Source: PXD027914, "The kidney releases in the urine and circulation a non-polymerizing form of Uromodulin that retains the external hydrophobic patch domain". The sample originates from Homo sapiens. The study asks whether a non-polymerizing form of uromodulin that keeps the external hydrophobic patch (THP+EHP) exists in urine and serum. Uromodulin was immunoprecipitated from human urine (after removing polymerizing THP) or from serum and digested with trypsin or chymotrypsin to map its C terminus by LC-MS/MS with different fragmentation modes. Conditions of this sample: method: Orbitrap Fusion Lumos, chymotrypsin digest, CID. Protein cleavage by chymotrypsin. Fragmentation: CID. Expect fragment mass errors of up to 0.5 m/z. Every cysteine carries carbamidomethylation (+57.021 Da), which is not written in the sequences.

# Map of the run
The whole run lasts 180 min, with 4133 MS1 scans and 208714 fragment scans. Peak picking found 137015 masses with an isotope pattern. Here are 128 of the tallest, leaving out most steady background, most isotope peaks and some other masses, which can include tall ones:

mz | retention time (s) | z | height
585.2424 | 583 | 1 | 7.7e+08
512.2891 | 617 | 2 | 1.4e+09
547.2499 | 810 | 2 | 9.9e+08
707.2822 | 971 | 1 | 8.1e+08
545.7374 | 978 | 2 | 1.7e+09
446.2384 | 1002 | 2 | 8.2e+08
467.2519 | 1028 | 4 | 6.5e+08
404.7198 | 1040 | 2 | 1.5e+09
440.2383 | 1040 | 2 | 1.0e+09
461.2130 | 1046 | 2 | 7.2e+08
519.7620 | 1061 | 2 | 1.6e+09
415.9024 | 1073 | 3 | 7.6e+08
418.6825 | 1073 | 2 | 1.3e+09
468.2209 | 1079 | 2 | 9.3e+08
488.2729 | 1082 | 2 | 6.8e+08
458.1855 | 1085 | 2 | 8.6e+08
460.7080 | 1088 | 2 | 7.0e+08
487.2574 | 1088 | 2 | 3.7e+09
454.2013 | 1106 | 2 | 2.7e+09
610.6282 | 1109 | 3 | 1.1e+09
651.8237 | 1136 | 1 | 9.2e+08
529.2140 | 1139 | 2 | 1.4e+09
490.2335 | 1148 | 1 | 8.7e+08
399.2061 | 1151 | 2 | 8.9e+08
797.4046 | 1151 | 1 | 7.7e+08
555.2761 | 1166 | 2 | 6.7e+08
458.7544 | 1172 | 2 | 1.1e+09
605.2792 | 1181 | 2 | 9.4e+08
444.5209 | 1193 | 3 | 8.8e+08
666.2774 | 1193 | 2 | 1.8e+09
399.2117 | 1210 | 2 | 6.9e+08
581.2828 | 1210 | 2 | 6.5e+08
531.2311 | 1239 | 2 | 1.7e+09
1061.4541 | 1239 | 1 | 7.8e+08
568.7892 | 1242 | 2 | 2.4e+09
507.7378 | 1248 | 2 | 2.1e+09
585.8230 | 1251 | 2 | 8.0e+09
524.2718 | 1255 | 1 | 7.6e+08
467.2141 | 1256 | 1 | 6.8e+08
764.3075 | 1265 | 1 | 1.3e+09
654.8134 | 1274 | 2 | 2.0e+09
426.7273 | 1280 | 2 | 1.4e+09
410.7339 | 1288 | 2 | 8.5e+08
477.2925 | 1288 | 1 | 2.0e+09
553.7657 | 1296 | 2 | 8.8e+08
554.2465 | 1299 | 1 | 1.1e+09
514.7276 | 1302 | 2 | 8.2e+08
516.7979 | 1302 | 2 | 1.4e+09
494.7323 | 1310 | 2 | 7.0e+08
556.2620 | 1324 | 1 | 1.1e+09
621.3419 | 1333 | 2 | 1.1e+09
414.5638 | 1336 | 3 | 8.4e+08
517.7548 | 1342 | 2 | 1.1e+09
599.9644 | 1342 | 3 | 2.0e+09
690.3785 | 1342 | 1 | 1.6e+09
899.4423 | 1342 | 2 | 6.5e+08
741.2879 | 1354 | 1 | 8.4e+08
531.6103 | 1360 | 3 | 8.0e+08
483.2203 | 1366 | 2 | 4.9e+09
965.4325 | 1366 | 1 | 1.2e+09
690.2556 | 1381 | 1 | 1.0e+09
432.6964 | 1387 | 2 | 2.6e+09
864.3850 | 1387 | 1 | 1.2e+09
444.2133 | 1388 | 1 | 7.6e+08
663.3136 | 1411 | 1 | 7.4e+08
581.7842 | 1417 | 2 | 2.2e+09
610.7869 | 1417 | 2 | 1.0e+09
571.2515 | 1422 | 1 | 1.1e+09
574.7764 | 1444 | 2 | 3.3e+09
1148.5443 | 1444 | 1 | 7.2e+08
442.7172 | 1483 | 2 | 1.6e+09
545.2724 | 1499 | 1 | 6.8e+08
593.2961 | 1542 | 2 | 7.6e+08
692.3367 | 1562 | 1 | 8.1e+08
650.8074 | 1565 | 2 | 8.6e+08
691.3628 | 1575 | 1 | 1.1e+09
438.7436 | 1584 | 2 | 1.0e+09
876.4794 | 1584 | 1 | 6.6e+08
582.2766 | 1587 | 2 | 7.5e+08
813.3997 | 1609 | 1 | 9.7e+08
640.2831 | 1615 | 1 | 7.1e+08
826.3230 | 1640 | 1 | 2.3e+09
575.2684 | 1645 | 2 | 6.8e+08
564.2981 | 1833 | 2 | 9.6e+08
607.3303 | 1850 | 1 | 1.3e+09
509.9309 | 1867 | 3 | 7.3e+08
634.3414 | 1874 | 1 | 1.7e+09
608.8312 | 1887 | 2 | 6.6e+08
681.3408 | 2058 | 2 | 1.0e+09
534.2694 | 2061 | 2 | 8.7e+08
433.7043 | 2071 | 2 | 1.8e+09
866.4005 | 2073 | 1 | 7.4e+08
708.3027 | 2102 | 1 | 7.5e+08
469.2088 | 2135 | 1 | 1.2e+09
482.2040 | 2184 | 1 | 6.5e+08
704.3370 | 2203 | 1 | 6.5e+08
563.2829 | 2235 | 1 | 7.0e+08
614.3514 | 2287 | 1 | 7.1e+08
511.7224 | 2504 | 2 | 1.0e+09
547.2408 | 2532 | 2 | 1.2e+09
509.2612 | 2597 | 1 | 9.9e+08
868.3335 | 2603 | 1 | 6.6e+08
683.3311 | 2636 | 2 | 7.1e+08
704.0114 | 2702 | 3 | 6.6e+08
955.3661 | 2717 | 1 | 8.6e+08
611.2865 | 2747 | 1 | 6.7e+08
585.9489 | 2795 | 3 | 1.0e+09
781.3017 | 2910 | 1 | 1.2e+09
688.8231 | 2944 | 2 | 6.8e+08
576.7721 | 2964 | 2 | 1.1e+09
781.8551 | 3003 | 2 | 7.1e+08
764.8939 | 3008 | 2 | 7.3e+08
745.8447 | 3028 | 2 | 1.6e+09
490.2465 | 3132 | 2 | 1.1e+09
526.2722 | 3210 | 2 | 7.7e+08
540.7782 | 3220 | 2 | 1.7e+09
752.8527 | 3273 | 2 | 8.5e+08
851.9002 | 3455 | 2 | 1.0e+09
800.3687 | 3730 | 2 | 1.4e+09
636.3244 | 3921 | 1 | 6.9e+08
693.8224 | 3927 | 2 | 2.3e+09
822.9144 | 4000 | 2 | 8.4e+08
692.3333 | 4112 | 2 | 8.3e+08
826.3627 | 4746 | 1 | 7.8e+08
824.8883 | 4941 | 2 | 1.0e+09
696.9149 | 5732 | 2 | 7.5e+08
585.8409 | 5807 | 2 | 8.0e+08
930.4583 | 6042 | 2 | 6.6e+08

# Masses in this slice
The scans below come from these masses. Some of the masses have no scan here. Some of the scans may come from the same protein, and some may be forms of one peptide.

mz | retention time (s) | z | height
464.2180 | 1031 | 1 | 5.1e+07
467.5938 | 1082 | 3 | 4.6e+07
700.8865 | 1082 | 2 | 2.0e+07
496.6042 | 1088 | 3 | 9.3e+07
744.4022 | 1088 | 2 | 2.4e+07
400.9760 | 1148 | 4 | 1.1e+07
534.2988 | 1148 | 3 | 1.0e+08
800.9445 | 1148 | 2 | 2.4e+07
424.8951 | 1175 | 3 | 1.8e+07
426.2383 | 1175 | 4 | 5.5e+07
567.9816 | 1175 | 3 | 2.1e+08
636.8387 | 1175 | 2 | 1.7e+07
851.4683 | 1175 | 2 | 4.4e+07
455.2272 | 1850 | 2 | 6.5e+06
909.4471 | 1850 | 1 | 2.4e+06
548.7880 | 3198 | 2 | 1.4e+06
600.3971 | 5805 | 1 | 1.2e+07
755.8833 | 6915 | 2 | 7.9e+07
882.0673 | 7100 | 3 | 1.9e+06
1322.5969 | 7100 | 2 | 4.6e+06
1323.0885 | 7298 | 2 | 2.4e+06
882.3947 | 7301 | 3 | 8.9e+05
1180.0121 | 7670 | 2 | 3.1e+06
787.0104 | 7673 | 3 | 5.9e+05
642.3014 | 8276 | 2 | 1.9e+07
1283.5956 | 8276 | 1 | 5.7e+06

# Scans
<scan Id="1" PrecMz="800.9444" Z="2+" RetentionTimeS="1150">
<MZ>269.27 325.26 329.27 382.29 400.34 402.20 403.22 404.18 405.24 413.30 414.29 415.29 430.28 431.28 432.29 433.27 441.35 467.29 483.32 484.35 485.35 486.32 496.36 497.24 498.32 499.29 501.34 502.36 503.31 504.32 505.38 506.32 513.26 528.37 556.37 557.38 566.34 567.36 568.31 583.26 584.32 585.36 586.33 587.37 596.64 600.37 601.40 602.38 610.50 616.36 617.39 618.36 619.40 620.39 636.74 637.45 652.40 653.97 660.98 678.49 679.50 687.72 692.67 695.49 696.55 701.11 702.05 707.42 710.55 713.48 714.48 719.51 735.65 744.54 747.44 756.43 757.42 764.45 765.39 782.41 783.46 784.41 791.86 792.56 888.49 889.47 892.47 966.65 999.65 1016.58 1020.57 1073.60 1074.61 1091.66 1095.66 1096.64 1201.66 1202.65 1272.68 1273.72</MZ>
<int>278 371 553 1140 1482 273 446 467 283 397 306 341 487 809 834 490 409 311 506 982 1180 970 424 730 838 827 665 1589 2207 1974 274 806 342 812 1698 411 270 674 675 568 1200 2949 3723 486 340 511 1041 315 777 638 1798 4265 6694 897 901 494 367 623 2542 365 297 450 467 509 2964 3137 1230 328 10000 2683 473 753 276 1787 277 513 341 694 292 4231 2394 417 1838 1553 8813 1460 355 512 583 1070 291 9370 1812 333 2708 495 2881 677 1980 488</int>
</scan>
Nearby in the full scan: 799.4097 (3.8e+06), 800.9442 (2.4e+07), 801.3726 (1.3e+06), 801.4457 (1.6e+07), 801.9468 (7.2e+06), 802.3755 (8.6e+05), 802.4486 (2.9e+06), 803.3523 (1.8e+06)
Peak annotations: 329.27 is b3 | 382.29 is b4-18 | 400.34 is b4 | 506.32 is y4 | 528.37 is b5 | 567.36 is b6-18 | 568.31 is b6-17 | 585.36 is b6 | 601.40 is y10^2 | 617.39 is y5-18 | 660.98 is b12^2 | 695.49 is b7-18 | 701.11 is y12^2 | 710.55 is b13^2 | 713.48 is b7 | 714.48 is b7 iso1 | 744.54 is y13^2 | 791.86 is parent-18^2 | 888.49 is y7 | 889.47 is y7 iso1 | 966.65 is b9 | 1016.58 is y8 | 1073.60 is y9 | 1074.61 is y9 iso1 | 1095.66 is b10 | 1096.64 is b10 iso1 | 1201.66 is y10 | 1202.65 is y10 iso1 | 1272.68 is y11 | 1273.72 is y11 iso1
Interpretation: ISKAKGQPREPQVY
Confidence in the match: 0.99
From: Immunoglobulin gamma-1 heavy chain (P0DOX5) (or a close relative)

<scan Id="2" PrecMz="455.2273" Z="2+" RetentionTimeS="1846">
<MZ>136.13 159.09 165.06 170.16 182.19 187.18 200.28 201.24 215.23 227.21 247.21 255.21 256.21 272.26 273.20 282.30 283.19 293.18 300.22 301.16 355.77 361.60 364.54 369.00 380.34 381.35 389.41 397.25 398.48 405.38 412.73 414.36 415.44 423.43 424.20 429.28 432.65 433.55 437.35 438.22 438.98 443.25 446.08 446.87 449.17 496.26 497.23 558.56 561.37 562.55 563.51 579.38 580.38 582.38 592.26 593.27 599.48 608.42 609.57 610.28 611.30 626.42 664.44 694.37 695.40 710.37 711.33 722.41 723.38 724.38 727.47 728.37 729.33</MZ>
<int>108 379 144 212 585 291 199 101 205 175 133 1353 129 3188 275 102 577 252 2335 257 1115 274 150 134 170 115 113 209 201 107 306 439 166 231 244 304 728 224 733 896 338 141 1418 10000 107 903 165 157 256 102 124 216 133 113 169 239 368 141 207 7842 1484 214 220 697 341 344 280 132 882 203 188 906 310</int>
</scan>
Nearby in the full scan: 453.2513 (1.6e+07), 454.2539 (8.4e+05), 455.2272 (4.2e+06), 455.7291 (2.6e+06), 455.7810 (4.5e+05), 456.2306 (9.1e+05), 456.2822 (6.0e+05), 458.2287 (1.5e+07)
Peak annotations: 182.19 is y1 | 272.26 is a2 | 293.18 is y2-18 | 300.22 is b2 | 355.77 is b6-18^2 | 397.25 is b3-17 | 414.36 is b3 | 415.44 is b3 iso1 | 446.08 is parent-18^2 | 496.26 is y4 | 497.23 is y4 iso1 | 593.27 is y5-17 | 599.48 is b5 | 610.28 is y5 | 611.30 is y5 iso1 | 710.37 is b6-18 | 723.38 is y6 | 724.38 is y6 iso1 | 728.37 is b6 | 729.33 is b6 iso1
Interpretation: WLNGKEY
Confidence in the match: 0.99
From: Immunoglobulin gamma-1 heavy chain (P0DOX5) (or a close relative)

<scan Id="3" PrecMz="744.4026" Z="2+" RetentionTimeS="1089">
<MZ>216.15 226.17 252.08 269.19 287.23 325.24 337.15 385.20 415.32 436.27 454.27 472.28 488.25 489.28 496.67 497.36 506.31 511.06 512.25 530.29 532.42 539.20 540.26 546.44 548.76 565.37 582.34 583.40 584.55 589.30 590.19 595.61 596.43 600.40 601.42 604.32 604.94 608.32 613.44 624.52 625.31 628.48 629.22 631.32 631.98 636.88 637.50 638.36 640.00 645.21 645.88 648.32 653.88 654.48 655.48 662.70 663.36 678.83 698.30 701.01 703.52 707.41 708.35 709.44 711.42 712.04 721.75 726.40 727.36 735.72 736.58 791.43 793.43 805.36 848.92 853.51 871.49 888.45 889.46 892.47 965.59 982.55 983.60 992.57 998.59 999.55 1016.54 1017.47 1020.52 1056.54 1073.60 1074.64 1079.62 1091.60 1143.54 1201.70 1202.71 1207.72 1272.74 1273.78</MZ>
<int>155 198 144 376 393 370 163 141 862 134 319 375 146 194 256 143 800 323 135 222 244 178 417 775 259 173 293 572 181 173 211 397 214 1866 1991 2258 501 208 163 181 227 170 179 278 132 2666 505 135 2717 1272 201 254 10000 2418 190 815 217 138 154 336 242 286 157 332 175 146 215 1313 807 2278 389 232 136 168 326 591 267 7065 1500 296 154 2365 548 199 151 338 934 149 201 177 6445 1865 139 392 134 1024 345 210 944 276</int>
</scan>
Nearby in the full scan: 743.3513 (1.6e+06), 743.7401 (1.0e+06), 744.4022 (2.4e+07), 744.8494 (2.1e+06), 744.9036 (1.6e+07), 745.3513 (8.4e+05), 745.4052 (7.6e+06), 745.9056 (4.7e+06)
Against scan 1, this peptide measures about 113.08 Da lighter. Shared peaks include scan 1's y4, y7, y8, y9, y10, y10^2, y11 and y12^2. Moved by the same mass: that scan's b4 to 287.23 (b3 here), b5 to 415.32 (b4 here), b6 to 472.28 (b5 here), b7 to 600.40 (b6 here), b9 to 853.51 (b8 here).
Peak annotations: 269.19 is b3-18 | 287.23 is b3 | 415.32 is b4 | 454.27 is b5-18 | 472.28 is b5 | 506.31 is y4 | 582.34 is b6-18 | 583.40 is b6-17 | 584.55 is b6-17 iso1 | 600.40 is b6 | 601.42 is y10^2 | 604.32 is b11^2 | 636.88 is y11^2 | 653.88 is b12^2 | 701.01 is y12^2 | 735.72 is parent-18^2 | 791.43 is y6 | 853.51 is b8 | 871.49 is y7-17 | 888.45 is y7 | 889.46 is y7 iso1 | 982.55 is b9 | 983.60 is b9 iso1 | 999.55 is y8-17 | 1016.54 is y8 | 1017.47 is y8 iso1 | 1073.60 is y9 | 1074.64 is y9 iso1 | 1201.70 is y10 | 1202.71 is y10 iso1 | 1207.72 is b11 | 1272.74 is y11 | 1273.78 is y11 iso1
Interpretation: SKAKGQPREPQVY
Confidence in the match: 0.99
From: Immunoglobulin gamma-1 heavy chain (P0DOX5) (or a close relative)

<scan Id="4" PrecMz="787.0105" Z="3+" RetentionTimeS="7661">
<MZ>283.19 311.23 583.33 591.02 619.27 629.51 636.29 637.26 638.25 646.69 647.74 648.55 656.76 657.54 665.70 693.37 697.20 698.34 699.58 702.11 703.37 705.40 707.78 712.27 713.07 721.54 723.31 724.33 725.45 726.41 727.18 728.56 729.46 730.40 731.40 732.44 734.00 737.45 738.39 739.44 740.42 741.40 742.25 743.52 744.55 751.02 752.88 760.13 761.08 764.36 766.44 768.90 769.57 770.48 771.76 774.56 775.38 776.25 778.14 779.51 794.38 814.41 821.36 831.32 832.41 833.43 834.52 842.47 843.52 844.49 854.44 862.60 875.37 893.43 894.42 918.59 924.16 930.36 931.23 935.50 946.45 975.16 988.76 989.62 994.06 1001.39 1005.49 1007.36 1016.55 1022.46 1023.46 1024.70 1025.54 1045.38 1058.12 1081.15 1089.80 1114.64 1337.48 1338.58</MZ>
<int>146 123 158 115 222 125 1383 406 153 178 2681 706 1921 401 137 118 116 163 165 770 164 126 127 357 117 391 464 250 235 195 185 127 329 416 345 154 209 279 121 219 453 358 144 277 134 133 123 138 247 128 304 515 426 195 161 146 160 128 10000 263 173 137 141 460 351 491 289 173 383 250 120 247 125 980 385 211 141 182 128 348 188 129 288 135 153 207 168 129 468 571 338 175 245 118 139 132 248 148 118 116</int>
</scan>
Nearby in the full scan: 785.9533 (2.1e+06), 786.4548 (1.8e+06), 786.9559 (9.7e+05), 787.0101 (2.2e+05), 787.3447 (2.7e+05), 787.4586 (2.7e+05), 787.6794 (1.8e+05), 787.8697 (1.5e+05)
Peak annotations: 619.27 is y5-17 | 636.29 is y5 | 637.26 is y5 iso1 | 723.31 is b6 | 724.33 is b6 iso1 | 862.60 is b15^2 | 893.43 is b8 | 894.42 is b8 iso1 | 935.50 is y8
Interpretation: FYPSDIAVEWESNGQPENNY
Confidence in the match: 0.90
From: Immunoglobulin gamma-1 heavy chain (P0DOX5) (or a close relative)

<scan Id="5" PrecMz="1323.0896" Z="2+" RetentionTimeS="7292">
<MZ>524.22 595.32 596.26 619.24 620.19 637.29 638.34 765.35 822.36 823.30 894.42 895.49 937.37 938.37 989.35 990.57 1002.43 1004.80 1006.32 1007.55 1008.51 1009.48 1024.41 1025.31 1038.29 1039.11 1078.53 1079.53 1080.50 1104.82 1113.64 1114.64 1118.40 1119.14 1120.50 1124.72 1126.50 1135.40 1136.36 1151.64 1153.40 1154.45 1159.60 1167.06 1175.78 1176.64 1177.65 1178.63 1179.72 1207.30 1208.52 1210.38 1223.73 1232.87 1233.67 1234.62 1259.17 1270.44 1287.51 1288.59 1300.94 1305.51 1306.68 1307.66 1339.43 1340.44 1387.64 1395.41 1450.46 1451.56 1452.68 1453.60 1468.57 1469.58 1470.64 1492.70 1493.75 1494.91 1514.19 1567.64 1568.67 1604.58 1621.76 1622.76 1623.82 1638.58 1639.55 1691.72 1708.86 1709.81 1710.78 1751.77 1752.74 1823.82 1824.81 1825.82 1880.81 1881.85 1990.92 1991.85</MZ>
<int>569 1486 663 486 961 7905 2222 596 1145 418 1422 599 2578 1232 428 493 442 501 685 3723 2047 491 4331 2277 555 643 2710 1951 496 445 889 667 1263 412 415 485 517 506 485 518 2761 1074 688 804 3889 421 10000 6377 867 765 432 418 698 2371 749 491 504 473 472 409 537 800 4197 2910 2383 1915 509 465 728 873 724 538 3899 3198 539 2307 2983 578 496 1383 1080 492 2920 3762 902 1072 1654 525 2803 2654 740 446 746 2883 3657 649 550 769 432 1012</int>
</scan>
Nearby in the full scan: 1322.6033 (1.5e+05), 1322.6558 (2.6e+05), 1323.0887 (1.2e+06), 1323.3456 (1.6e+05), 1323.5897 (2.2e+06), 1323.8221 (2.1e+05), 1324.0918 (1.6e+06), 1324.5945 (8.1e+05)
Peak annotations: 595.32 is b5 | 596.26 is b5 iso1 | 619.24 is y5-18 | 620.19 is y5-17 | 637.29 is y5 | 638.34 is y5 iso1 | 765.35 is y6 | 822.36 is y7 | 823.30 is y7 iso1 | 894.42 is b8 | 895.49 is b8 iso1 | 937.37 is y8 | 938.37 is y8 iso1 | 990.57 is b9-17 | 1006.32 is y9-18 | 1007.55 is b9 | 1008.51 is b9 iso1 | 1024.41 is y9 | 1025.31 is y9 iso1 | 1078.53 is b10 | 1079.53 is b10 iso1 | 1135.40 is y10-18 | 1153.40 is y10 | 1154.45 is y10 iso1 | 1159.60 is b11-18 | 1175.78 is b21^2 | 1177.65 is b11 | 1178.63 is b11 iso1 | 1306.68 is b12 | 1307.66 is b12 iso1 | 1339.43 is y11 | 1340.44 is y11 iso1 | 1450.46 is y12-18 | 1451.56 is y12-17 | 1452.68 is y12-17 iso1 | 1468.57 is y12 | 1469.58 is y12 iso1 | 1492.70 is b13 | 1567.64 is y13 | 1568.67 is y13 iso1 | 1621.76 is b14 | 1638.58 is y14 | 1691.72 is b15-17 | 1708.86 is b15 | 1709.81 is b15 iso1 | 1751.77 is y15 | 1823.82 is b16 | 1824.81 is b16 iso1 | 1880.81 is b17 | 1881.85 is b17 iso1 | 1990.92 is b18-18 | 1991.85 is b18-17
Interpretation: VKGFYPSDIAVEWESN[+0.9840]GQPEN[+0.9840]NY
Confidence in the match: 0.85
Runners-up: VKGFYPSDIAVEWESN[+0.9840]GQPENN[+0.9840]Y (prob. 0.15)
The peaks do not settle the modification site.
From: Immunoglobulin gamma-1 heavy chain (P0DOX5) (or a close relative)

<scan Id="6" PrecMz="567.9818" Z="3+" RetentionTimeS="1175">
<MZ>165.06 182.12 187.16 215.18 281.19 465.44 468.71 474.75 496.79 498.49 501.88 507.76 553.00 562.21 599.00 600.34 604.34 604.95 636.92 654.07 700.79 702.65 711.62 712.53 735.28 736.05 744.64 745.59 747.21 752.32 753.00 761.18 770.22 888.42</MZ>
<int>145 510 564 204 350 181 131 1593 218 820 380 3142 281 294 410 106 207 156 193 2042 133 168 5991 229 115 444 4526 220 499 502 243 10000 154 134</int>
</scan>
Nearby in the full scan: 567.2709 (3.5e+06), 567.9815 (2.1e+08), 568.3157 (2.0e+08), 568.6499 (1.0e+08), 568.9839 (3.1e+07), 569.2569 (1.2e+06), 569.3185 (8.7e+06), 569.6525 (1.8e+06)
Against scan 1, this peptide measures about 101.05 Da heavier. Shared peaks include scan 1's y7 and y13^2. Shifted by that mass, divided by the ion's charge: that scan's b12^2 to 711.62 (b13^2 here), b13^2 to 761.18 (b14^2 here).
Peak annotations: 182.12 is y1 | 187.16 is a2 | 215.18 is b2 | 281.19 is y2 | 474.75 is b13^3 | 496.79 is y13^3 | 507.76 is b14^3 | 562.21 is parent-18^3 | 599.00 is b11^2 | 711.62 is b13^2 | 744.64 is y13^2 | 761.18 is b14^2 | 888.42 is y7
Interpretation: TISKAKGQPREPQVY
Confidence in the match: 0.99
From: Immunoglobulin gamma-1 heavy chain (P0DOX5) (or a close relative)

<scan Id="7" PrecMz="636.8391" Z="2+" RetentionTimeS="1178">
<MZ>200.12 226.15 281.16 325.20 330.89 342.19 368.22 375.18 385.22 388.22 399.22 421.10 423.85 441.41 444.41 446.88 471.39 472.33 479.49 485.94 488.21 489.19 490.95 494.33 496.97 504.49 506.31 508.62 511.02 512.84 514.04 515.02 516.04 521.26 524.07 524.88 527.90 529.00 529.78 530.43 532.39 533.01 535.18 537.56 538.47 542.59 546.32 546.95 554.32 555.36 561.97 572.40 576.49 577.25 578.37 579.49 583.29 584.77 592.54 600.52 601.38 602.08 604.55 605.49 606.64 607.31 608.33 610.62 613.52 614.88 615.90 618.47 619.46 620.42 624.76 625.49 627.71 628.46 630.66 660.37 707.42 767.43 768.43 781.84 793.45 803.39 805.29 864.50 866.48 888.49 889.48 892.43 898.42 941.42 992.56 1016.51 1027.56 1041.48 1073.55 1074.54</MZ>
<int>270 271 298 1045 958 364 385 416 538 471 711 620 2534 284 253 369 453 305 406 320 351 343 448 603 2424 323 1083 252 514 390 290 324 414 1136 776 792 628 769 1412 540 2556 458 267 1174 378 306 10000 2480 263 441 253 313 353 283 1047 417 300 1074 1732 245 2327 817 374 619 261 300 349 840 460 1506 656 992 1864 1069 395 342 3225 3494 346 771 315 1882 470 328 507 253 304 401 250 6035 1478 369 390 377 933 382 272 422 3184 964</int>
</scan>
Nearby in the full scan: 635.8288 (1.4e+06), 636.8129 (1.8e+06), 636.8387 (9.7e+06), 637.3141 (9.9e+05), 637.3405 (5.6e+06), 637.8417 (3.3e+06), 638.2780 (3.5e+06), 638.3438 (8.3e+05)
Compared with scan 3, this peptide measures about 215.13 Da lighter. The peaks in common include scan 3's y4, y7, y8, y9 and y10^2. Shifted by that mass, divided by the ion's charge: scan 3's b4 to 200.12 (b2 here), b6 to 385.22 (b4 here), b9 to 767.43 (b7 here), b11 to 992.56 (b9 here), b11^2 to 496.97 (b9^2 here).
Peak annotations: 200.12 is b2 | 281.16 is y2 | 368.22 is b4-17 | 385.22 is b4 | 496.97 is b9^2 | 506.31 is y4 | 537.56 is y9^2 or b10-18^2 | 546.32 is b10^2 | 592.54 is y10-18^2 | 601.38 is y10^2 | 627.71 is parent-18^2 | 767.43 is b7 | 768.43 is b7 iso1 | 864.50 is b8 | 888.49 is y7 | 889.48 is y7 iso1 | 992.56 is b9 | 1016.51 is y8 | 1073.55 is y9 | 1074.54 is y9 iso1
Interpretation: AKGQPREPQVY
Confidence in the match: 0.99
From: Immunoglobulin gamma-1 heavy chain (P0DOX5) (or a close relative)

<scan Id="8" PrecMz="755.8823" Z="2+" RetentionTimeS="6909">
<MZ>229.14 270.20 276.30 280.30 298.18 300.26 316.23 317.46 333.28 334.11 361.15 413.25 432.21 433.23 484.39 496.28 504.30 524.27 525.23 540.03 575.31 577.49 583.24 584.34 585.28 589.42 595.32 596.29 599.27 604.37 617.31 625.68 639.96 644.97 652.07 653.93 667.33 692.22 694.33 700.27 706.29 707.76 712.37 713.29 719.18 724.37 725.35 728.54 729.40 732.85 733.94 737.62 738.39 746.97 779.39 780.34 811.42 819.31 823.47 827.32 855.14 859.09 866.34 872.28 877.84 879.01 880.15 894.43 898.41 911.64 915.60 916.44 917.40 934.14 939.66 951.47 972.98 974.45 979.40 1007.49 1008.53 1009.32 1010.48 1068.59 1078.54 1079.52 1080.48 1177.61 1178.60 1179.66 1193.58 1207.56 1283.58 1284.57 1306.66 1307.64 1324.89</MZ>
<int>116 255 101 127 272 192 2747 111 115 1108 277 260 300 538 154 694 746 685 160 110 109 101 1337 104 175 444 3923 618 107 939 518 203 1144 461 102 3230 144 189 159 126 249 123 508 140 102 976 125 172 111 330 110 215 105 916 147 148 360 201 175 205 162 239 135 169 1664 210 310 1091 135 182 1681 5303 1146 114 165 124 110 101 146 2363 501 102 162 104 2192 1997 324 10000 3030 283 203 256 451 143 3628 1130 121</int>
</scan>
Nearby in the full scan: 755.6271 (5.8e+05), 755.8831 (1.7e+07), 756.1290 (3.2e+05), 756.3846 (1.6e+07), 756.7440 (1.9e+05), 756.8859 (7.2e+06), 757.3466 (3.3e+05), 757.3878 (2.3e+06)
Against scan 5, this peptide measures about 1134.41 Da lighter. The peaks in common include that scan's b5, b8, b9, b10, b11 and b12. Shifted by that mass: scan 5's y12 to 334.11 (y2 here), y13 to 433.23 (y3 here), y14 to 504.30 (y4 here), y15 to 617.31 (y5 here).
Peak annotations: 334.11 is y2 | 432.21 is b4 | 433.23 is y3 | 504.30 is y4 | 595.32 is b5 | 596.29 is b5 iso1 | 617.31 is y5 | 653.93 is b12^2 | 706.29 is y12^2 | 746.97 is parent-18^2 | 819.31 is y7 | 894.43 is b8 | 916.44 is y8 | 917.40 is y8 iso1 | 1007.49 is b9 | 1008.53 is b9 iso1 | 1078.54 is b10 | 1079.52 is y9 | 1080.48 is y9 iso1 | 1177.61 is b11 | 1178.60 is b11 iso1 | 1283.58 is y11 | 1284.57 is y11 iso1 | 1306.66 is b12 | 1307.64 is b12 iso1
Interpretation: VKGFYPSDIAVEW
Confidence in the match: 0.99
From: Immunoglobulin gamma-1 heavy chain (P0DOX5) (or a close relative)

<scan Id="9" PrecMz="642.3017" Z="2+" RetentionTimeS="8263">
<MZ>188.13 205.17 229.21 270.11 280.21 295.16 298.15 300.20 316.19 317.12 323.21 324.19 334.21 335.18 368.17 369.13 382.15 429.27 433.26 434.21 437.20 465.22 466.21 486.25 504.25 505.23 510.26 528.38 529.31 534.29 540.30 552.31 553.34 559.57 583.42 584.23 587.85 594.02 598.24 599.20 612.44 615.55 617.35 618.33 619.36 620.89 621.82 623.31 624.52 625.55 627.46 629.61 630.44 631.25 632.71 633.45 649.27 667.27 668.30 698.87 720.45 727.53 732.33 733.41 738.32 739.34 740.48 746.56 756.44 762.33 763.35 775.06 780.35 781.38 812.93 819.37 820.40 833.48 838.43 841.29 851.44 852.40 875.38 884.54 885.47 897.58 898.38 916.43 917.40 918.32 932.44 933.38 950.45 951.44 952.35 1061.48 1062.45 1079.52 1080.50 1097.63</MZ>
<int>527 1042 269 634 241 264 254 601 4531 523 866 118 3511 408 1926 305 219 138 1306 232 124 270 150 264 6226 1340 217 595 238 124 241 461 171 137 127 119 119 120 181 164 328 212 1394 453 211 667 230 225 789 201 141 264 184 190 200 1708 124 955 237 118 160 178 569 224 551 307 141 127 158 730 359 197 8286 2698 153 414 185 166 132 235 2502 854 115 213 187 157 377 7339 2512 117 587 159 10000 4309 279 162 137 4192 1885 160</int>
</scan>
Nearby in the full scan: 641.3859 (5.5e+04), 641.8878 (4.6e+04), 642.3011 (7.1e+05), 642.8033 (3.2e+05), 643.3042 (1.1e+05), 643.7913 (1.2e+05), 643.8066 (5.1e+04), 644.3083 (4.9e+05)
Relative to scan 8, this peptide measures about 227.16 Da lighter. Shared peaks include scan 8's y2, y3, y4, y5, y7, y8 and y9. Moved by the same mass: that scan's b5 to 368.17 (b3 here), b8 to 667.27 (b6 here), b9 to 780.35 (b7 here), b10 to 851.44 (b8 here), b11 to 950.45 (b9 here).
Peak annotations: 205.17 is y1 or b2 | 316.19 is y2-18 | 334.21 is y2 | 368.17 is b3 | 369.13 is b3 iso1 | 433.26 is y3 | 434.21 is y3 iso1 | 465.22 is b4 | 486.25 is y4-18 | 504.25 is y4 | 505.23 is y4 iso1 | 552.31 is b5 | 553.34 is b5 iso1 | 617.35 is y5 | 618.33 is y5 iso1 | 633.45 is parent-18^2 | 667.27 is b6 | 668.30 is b6 iso1 | 732.33 is y6 | 733.41 is y6 iso1 | 762.33 is b7-18 | 763.35 is b7-18 iso1 | 780.35 is b7 | 781.38 is b7 iso1 | 819.37 is y7 | 820.40 is y7 iso1 | 851.44 is b8 | 852.40 is b8 iso1 | 898.38 is y8-18 | 916.43 is y8 | 917.40 is y8 iso1 | 932.44 is b9-18 | 933.38 is b9-18 iso1 | 950.45 is b9 | 951.44 is b9 iso1 | 1079.52 is y9 | 1080.50 is y9 iso1
Interpretation: GFYPSDIAVEW
Confidence in the match: 0.95
From: Immunoglobulin gamma-1 heavy chain (P0DOX5) (or a close relative)

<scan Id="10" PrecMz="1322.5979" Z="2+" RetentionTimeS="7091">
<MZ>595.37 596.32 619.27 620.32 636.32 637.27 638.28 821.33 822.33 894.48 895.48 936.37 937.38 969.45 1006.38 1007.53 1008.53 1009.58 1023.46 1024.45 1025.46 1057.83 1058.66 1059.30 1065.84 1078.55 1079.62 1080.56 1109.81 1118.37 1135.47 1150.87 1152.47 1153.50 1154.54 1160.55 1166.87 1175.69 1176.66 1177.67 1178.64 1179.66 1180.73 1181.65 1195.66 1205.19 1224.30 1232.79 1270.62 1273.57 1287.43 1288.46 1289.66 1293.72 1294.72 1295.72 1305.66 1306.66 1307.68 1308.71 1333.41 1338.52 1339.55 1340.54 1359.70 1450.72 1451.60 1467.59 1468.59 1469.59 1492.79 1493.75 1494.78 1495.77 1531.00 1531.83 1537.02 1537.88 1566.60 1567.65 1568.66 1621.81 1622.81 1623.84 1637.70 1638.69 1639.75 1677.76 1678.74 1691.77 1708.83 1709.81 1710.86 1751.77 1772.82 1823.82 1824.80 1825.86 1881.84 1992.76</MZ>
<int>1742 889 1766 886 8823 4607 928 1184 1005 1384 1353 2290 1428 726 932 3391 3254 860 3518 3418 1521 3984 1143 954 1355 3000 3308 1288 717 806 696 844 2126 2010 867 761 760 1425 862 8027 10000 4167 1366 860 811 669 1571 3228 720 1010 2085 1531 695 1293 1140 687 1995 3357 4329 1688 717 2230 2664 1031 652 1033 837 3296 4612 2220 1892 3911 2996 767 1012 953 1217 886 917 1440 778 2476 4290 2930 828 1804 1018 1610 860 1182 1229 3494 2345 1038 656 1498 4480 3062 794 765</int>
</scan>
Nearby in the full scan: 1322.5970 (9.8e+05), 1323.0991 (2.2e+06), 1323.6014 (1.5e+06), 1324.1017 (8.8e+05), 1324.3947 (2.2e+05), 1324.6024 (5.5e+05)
Against scan 5, this peptide measures about 0.98 Da lighter. Shared peaks include scan 5's b9, b10, b11, b12, b13, b14, b15 and b16.
Peak annotations: 595.37 is b5 | 596.32 is b5 iso1 | 619.27 is y5-17 | 620.32 is y5-17 iso1 | 636.32 is y5 | 637.27 is y5 iso1 | 821.33 is y7 | 894.48 is b8 | 936.37 is y8 | 937.38 is y8 iso1 | 1006.38 is y9-17 | 1007.53 is b9 | 1023.46 is y9 | 1078.55 is b10 | 1135.47 is y10-17 | 1152.47 is y10 | 1160.55 is b11-17 | 1177.67 is b11 | 1306.66 is b12 | 1338.52 is y11 | 1467.59 is y12 | 1492.79 is b13 | 1566.60 is y13 | 1621.81 is b14 | 1637.70 is y14 | 1691.77 is b15-17 | 1708.83 is b15 | 1823.82 is b16
Interpretation: VKGFYPSDIAVEWESN[+0.9840]GQPENNY
Confidence in the match: 0.80
Runners-up: VKGFYPSDIAVEWESNGQPEN[+0.9840]NY (prob. 0.10); VKGFYPSDIAVEWESNGQPENN[+0.9840]Y (prob. 0.05)
The peaks do not settle the modification site.
From: Immunoglobulin gamma-1 heavy chain (P0DOX5) (or a close relative)

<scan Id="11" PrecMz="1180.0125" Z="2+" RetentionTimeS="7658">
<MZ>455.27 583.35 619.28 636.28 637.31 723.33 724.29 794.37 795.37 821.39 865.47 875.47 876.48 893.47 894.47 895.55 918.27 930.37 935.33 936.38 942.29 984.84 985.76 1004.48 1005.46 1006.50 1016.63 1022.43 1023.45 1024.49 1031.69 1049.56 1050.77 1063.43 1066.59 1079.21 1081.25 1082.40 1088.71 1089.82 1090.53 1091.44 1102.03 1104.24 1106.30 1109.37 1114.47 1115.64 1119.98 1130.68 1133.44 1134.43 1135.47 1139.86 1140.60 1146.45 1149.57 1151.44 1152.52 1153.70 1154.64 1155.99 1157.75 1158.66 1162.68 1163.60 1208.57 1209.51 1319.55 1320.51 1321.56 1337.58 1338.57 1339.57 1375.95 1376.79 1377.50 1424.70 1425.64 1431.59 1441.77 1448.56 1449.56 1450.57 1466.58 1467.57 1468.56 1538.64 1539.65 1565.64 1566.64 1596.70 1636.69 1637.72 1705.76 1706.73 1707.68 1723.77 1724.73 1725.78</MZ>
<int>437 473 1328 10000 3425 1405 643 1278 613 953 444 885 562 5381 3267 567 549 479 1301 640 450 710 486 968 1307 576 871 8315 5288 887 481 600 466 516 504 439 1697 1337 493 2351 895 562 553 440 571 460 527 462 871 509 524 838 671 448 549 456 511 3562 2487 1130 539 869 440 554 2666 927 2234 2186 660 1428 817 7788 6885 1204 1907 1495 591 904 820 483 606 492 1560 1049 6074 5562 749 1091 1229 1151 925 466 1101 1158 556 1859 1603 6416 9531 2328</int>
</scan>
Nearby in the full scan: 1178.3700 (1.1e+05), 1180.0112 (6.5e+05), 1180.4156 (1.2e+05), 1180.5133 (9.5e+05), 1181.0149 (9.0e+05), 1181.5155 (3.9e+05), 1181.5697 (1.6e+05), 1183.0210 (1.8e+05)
The same neutral mass as scan 4, in a different charge state and at about the same time. Shared peaks include that scan's b6, b8, y5 and y8.
Peak annotations: 619.28 is y5-17 | 636.28 is y5 | 637.31 is y5 iso1 | 723.33 is b6 | 724.29 is b6 iso1 | 794.37 is b7 | 795.37 is b7 iso1 | 821.39 is y7 | 865.47 is a8 | 875.47 is b8-18 | 876.48 is b8-18 iso1 | 893.47 is b8 | 894.47 is b8 iso1 | 918.27 is y8-17 | 935.33 is y8 | 936.38 is y8 iso1 | 1004.48 is b9-18 | 1005.46 is y9-17 or b9-17 | 1022.43 is y9 | 1023.45 is y9 iso1 | 1133.44 is y10-18 | 1134.43 is y10-17 | 1135.47 is y10-17 iso1 | 1151.44 is y10 | 1152.52 is y10 iso1 | 1208.57 is b10 | 1320.51 is y11-17 | 1321.56 is y11-17 iso1 | 1337.58 is y11 | 1338.57 is y11 iso1 | 1424.70 is b12 | 1425.64 is b12 iso1 | 1448.56 is y12-18 | 1449.56 is y12-17 | 1450.57 is y12-17 iso1 | 1466.58 is y12 | 1467.57 is y12 iso1 | 1538.64 is b13 | 1539.65 is b13 iso1 | 1565.64 is y13 | 1566.64 is y13 iso1 | 1636.69 is y14 | 1637.72 is y14 iso1 | 1705.76 is b15-18 | 1706.73 is b15-17 | 1707.68 is b15-17 iso1 | 1723.77 is b15
Interpretation: FYPSDIAVEWESNGQPENNY
Confidence in the match: 0.90
From: Immunoglobulin gamma-1 heavy chain (P0DOX5) (or a close relative)

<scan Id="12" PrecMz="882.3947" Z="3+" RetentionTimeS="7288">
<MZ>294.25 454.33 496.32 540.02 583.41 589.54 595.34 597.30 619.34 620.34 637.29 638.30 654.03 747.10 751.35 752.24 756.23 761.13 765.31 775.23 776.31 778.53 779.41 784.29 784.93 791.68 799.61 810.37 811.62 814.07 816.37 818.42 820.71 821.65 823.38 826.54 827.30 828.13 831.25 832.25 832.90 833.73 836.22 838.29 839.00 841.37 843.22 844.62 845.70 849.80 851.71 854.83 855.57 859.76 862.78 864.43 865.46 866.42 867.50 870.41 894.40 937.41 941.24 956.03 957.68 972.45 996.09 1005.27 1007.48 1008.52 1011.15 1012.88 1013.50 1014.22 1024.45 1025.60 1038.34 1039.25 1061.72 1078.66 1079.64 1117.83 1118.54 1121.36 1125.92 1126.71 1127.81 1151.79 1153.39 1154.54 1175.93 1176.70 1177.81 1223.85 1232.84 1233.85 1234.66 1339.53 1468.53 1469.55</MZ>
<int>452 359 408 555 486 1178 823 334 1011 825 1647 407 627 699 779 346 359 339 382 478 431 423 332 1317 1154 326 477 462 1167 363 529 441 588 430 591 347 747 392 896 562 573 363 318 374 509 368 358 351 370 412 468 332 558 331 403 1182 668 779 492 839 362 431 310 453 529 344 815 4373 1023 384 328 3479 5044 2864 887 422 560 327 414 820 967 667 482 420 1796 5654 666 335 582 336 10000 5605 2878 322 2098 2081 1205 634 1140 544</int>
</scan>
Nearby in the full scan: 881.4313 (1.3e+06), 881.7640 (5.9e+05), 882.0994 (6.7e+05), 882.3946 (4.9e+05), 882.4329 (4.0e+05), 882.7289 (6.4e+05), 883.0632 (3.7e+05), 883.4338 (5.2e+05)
Same neutral mass as scan 5, in a different charge state and at about the same time. The peaks in common include scan 5's b21^2, y5, y6, y8, y9, y10, y11 and y12.
Peak annotations: 589.54 is b11^2 | 595.34 is b5 | 619.34 is y5-18 | 637.29 is y5 | 638.30 is y5 iso1 | 654.03 is b12^2 | 765.31 is y6 | 811.62 is b14^2 | 894.40 is b8 | 937.41 is y8 | 996.09 is b18-18^2 | 1005.27 is b18^2 | 1007.48 is b9 | 1008.52 is b9 iso1 | 1024.45 is y9 | 1025.60 is y9 iso1 | 1078.66 is b10 | 1153.39 is y10 | 1154.54 is y10 iso1 | 1175.93 is b21^2 | 1232.84 is b22^2 | 1339.53 is y11 | 1468.53 is y12 | 1469.55 is y12 iso1
Interpretation: VKGFYPSDIAVEWESN[+0.9840]GQPEN[+0.9840]NY
Confidence in the match: 0.70
Runners-up: VKGFYPSDIAVEWESN[+0.9840]GQPENN[+0.9840]Y (prob. 0.20)
The peaks do not settle the modification site.
From: Immunoglobulin gamma-1 heavy chain (P0DOX5) (or a close relative)

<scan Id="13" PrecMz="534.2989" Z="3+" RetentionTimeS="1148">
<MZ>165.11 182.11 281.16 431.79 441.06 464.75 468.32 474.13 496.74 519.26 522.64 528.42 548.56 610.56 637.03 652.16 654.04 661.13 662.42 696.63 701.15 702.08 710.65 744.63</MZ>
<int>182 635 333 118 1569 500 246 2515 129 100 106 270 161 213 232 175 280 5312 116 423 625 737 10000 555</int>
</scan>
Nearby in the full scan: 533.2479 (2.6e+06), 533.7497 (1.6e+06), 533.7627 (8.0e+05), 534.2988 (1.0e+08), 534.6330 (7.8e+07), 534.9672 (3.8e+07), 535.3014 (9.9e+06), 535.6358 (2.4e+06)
Same neutral mass as scan 1, at another charge and at about the same time. Shared peaks include scan 1's b12^2, b13^2, y12^2 and y13^2.
Peak annotations: 182.11 is y1 | 281.16 is y2 | 441.06 is b12^3 | 474.13 is b13^3 | 637.03 is y11^2 | 661.13 is b12^2 | 701.15 is y12^2 | 710.65 is b13^2 | 744.63 is y13^2
Interpretation: ISKAKGQPREPQVY
Confidence in the match: 0.99
From: Immunoglobulin gamma-1 heavy chain (P0DOX5) (or a close relative)

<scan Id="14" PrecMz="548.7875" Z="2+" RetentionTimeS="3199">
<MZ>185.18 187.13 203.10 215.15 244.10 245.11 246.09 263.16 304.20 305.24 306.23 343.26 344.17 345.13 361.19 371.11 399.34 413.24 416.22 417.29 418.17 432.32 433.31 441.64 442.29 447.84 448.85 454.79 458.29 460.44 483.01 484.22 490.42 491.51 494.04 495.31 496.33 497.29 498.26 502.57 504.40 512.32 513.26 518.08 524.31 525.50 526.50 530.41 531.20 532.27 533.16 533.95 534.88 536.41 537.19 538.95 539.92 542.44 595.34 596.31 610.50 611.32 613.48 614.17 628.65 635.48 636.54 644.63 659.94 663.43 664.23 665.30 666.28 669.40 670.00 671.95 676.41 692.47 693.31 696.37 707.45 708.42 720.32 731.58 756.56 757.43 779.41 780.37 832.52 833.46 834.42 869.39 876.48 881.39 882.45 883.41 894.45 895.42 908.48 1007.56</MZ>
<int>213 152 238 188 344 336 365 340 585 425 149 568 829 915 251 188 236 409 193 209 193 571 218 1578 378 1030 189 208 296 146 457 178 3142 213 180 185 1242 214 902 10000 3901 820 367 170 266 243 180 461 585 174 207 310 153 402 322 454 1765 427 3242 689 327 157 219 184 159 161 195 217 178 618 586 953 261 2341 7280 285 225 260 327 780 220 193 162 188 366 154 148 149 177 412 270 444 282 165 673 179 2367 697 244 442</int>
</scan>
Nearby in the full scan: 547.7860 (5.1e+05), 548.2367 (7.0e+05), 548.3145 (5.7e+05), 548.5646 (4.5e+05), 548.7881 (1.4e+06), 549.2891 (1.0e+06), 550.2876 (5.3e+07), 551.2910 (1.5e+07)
Compared with scan 8, this peptide measures about 414.19 Da lighter. The peaks in common include that scan's b4, b5, b8 and b9. Moved by the same mass: that scan's y5 to 203.10 (y2 here), y9 to 665.30 (y6 here), y11 to 869.39 (y8 here).
Peak annotations: 185.18 is y2-18 | 203.10 is y2 | 432.32 is b4 | 433.31 is b4 iso1 | 447.84 is b8^2 | 490.42 is y9-18^2 | 504.40 is b9^2 | 539.92 is parent-18^2 | 595.34 is b5 | 596.31 is b5 iso1 | 665.30 is y6 | 666.28 is y6 iso1 | 692.47 is b6 | 869.39 is y8 | 876.48 is b8-18 | 894.45 is b8 | 895.42 is b8 iso1 | 1007.56 is b9
Interpretation: VKGFYPSDIA
Confidence in the match: 0.99
From: Immunoglobulin gamma-1 heavy chain (P0DOX5) (or a close relative)

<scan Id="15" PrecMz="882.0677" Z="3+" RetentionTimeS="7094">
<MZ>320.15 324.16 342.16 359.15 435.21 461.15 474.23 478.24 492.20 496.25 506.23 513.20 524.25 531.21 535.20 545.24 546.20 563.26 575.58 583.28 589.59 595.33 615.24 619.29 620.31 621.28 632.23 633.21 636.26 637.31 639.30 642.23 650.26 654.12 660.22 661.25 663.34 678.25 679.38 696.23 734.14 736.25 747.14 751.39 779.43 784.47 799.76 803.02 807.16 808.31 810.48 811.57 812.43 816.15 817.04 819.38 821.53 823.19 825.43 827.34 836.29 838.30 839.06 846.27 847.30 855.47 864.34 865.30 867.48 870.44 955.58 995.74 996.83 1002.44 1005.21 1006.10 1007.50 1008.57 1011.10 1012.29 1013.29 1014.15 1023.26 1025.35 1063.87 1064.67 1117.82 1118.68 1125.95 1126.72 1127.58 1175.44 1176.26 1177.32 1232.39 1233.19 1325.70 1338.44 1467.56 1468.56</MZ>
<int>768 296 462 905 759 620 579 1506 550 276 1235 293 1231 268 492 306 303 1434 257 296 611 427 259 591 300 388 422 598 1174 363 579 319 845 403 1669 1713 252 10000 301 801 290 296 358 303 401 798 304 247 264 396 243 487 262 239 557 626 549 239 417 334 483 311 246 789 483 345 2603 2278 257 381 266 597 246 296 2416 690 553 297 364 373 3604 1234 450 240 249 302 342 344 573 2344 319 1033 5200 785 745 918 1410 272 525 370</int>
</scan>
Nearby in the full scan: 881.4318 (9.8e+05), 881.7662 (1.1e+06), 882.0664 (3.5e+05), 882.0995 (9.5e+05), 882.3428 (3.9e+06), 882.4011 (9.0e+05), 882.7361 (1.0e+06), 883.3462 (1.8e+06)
Against scan 5, the neutral mass is about 0.98 Da lighter. The peaks in common include scan 5's b5, b9 and b21^2.
Peak annotations: 595.33 is b5 | 636.26 is y5 | 637.31 is y5 iso1 | 779.43 is b7 | 1005.21 is b18^2 | 1007.50 is b9 | 1008.57 is b9 iso1 | 1023.26 is y9 | 1175.44 is b21^2 | 1338.44 is y11 | 1467.56 is y12 | 1468.56 is y12 iso1
Interpretation: VKGFYPSDIAVEWESN[+0.9840]GQPENNY
Confidence in the match: 0.80
Runners-up: none of these (prob. 0.20)
From: Immunoglobulin gamma-1 heavy chain (P0DOX5) (or a close relative), if the peptide is right

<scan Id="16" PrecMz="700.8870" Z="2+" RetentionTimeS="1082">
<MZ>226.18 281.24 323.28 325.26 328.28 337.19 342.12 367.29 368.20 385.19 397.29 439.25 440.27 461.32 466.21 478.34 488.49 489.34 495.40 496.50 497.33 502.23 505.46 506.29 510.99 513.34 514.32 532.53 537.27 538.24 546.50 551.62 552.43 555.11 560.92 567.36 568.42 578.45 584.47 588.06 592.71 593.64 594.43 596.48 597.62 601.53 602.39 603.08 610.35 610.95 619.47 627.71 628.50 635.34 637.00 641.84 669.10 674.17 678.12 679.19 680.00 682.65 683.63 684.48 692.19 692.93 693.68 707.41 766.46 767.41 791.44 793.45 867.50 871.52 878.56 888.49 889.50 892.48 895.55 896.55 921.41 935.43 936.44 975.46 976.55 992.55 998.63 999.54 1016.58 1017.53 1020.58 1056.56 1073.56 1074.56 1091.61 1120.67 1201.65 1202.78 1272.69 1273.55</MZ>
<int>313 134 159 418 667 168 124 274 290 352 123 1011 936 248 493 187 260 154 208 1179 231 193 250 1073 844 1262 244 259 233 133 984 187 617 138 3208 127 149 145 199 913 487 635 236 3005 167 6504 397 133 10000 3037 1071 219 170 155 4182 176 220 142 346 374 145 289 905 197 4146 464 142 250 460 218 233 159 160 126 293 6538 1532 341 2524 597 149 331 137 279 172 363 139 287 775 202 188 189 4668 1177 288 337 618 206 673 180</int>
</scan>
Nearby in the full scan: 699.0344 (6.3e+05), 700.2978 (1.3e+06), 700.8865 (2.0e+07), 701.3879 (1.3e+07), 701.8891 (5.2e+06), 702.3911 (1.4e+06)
Relative to scan 3, the neutral mass is about 87.03 Da lighter. Recurring here: scan 3's y4, y6, y7, y8, y9, y10^2, y11 and y11^2. Shifted by that mass: that scan's b4 to 328.28 (b3 here), b5 to 385.19 (b4 here), b6 to 513.34 (b5 here), b8 to 766.46 (b7 here), b9 to 895.55 (b8 here).
Peak annotations: 328.28 is b3 | 367.29 is b4-18 | 368.20 is b4-17 | 385.19 is b4 | 439.25 is b8-18^2 | 495.40 is b5-18 | 506.29 is y4 | 513.34 is b5 | 514.32 is b5 iso1 | 537.27 is y9^2 | 560.92 is b10^2 | 601.53 is y10^2 | 610.35 is b6 | 635.34 is y5 | 637.00 is y11^2 | 692.19 is parent-18^2 | 766.46 is b7 | 767.41 is b7 iso1 | 791.44 is y6 | 878.56 is b8-17 | 888.49 is y7 | 889.50 is y7 iso1 | 895.55 is b8 | 896.55 is b8 iso1 | 992.55 is b9 | 999.54 is y8-17 | 1016.58 is y8 | 1017.53 is y8 iso1 | 1073.56 is y9 | 1074.56 is y9 iso1 | 1120.67 is b10 | 1272.69 is y11 | 1273.55 is y11 iso1
Interpretation: KAKGQPREPQVY
Confidence in the match: 0.99
From: Immunoglobulin gamma-1 heavy chain (P0DOX5) (or a close relative)

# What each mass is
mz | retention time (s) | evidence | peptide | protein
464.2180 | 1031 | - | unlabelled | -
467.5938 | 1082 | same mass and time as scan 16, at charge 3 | KAKGQPREPQVY | Immunoglobulin gamma-1 heavy chain (P0DOX5) (or a close relative)
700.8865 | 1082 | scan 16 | KAKGQPREPQVY | Immunoglobulin gamma-1 heavy chain (P0DOX5) (or a close relative)
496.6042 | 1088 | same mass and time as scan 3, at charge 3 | SKAKGQPREPQVY | Immunoglobulin gamma-1 heavy chain (P0DOX5) (or a close relative)
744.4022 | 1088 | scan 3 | SKAKGQPREPQVY | Immunoglobulin gamma-1 heavy chain (P0DOX5) (or a close relative)
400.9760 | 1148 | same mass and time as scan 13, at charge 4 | ISKAKGQPREPQVY | Immunoglobulin gamma-1 heavy chain (P0DOX5) (or a close relative)
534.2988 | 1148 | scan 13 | ISKAKGQPREPQVY | Immunoglobulin gamma-1 heavy chain (P0DOX5) (or a close relative)
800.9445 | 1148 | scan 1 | ISKAKGQPREPQVY | Immunoglobulin gamma-1 heavy chain (P0DOX5) (or a close relative)
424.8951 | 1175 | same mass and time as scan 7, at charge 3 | AKGQPREPQVY | Immunoglobulin gamma-1 heavy chain (P0DOX5) (or a close relative)
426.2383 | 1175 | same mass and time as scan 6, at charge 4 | TISKAKGQPREPQVY | Immunoglobulin gamma-1 heavy chain (P0DOX5) (or a close relative)
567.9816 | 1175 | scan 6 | TISKAKGQPREPQVY | Immunoglobulin gamma-1 heavy chain (P0DOX5) (or a close relative)
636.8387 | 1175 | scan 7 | AKGQPREPQVY | Immunoglobulin gamma-1 heavy chain (P0DOX5) (or a close relative)
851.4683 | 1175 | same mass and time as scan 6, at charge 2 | TISKAKGQPREPQVY | Immunoglobulin gamma-1 heavy chain (P0DOX5) (or a close relative)
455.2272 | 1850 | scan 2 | WLNGKEY | Immunoglobulin gamma-1 heavy chain (P0DOX5) (or a close relative)
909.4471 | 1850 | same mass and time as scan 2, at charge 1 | WLNGKEY | Immunoglobulin gamma-1 heavy chain (P0DOX5) (or a close relative)
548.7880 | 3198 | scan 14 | VKGFYPSDIA | Immunoglobulin gamma-1 heavy chain (P0DOX5) (or a close relative)
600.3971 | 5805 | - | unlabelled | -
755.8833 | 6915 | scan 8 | VKGFYPSDIAVEW | Immunoglobulin gamma-1 heavy chain (P0DOX5) (or a close relative)
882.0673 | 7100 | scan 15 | VKGFYPSDIAVEWESN[+0.9840]GQPENNY (uncertain) | Immunoglobulin gamma-1 heavy chain (P0DOX5) (or a close relative), if the peptide is right
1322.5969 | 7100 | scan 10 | VKGFYPSDIAVEWESN[+0.9840]GQPENNY (site uncertain) | Immunoglobulin gamma-1 heavy chain (P0DOX5) (or a close relative)
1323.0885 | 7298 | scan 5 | VKGFYPSDIAVEWESN[+0.9840]GQPEN[+0.9840]NY (site uncertain) | Immunoglobulin gamma-1 heavy chain (P0DOX5) (or a close relative)
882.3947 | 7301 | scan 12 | VKGFYPSDIAVEWESN[+0.9840]GQPEN[+0.9840]NY (site uncertain) | Immunoglobulin gamma-1 heavy chain (P0DOX5) (or a close relative)
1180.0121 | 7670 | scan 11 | FYPSDIAVEWESNGQPENNY | Immunoglobulin gamma-1 heavy chain (P0DOX5) (or a close relative)
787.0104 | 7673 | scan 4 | FYPSDIAVEWESNGQPENNY | Immunoglobulin gamma-1 heavy chain (P0DOX5) (or a close relative)
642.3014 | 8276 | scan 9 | GFYPSDIAVEW | Immunoglobulin gamma-1 heavy chain (P0DOX5) (or a close relative)
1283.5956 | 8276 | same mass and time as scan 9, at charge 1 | GFYPSDIAVEW | Immunoglobulin gamma-1 heavy chain (P0DOX5) (or a close relative)

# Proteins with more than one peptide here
- Scans 1, 2, 3, 4, 5, 6, 7, 8, 9, 10, 11, 12, 13, 14 and 16: 11 peptides of Immunoglobulin gamma-1 heavy chain (P0DOX5). These scans cover residues 315-321, 337-351 and 371-393 of its 449 residues. Each could also come from a close relative. Scan 15 may belong here too.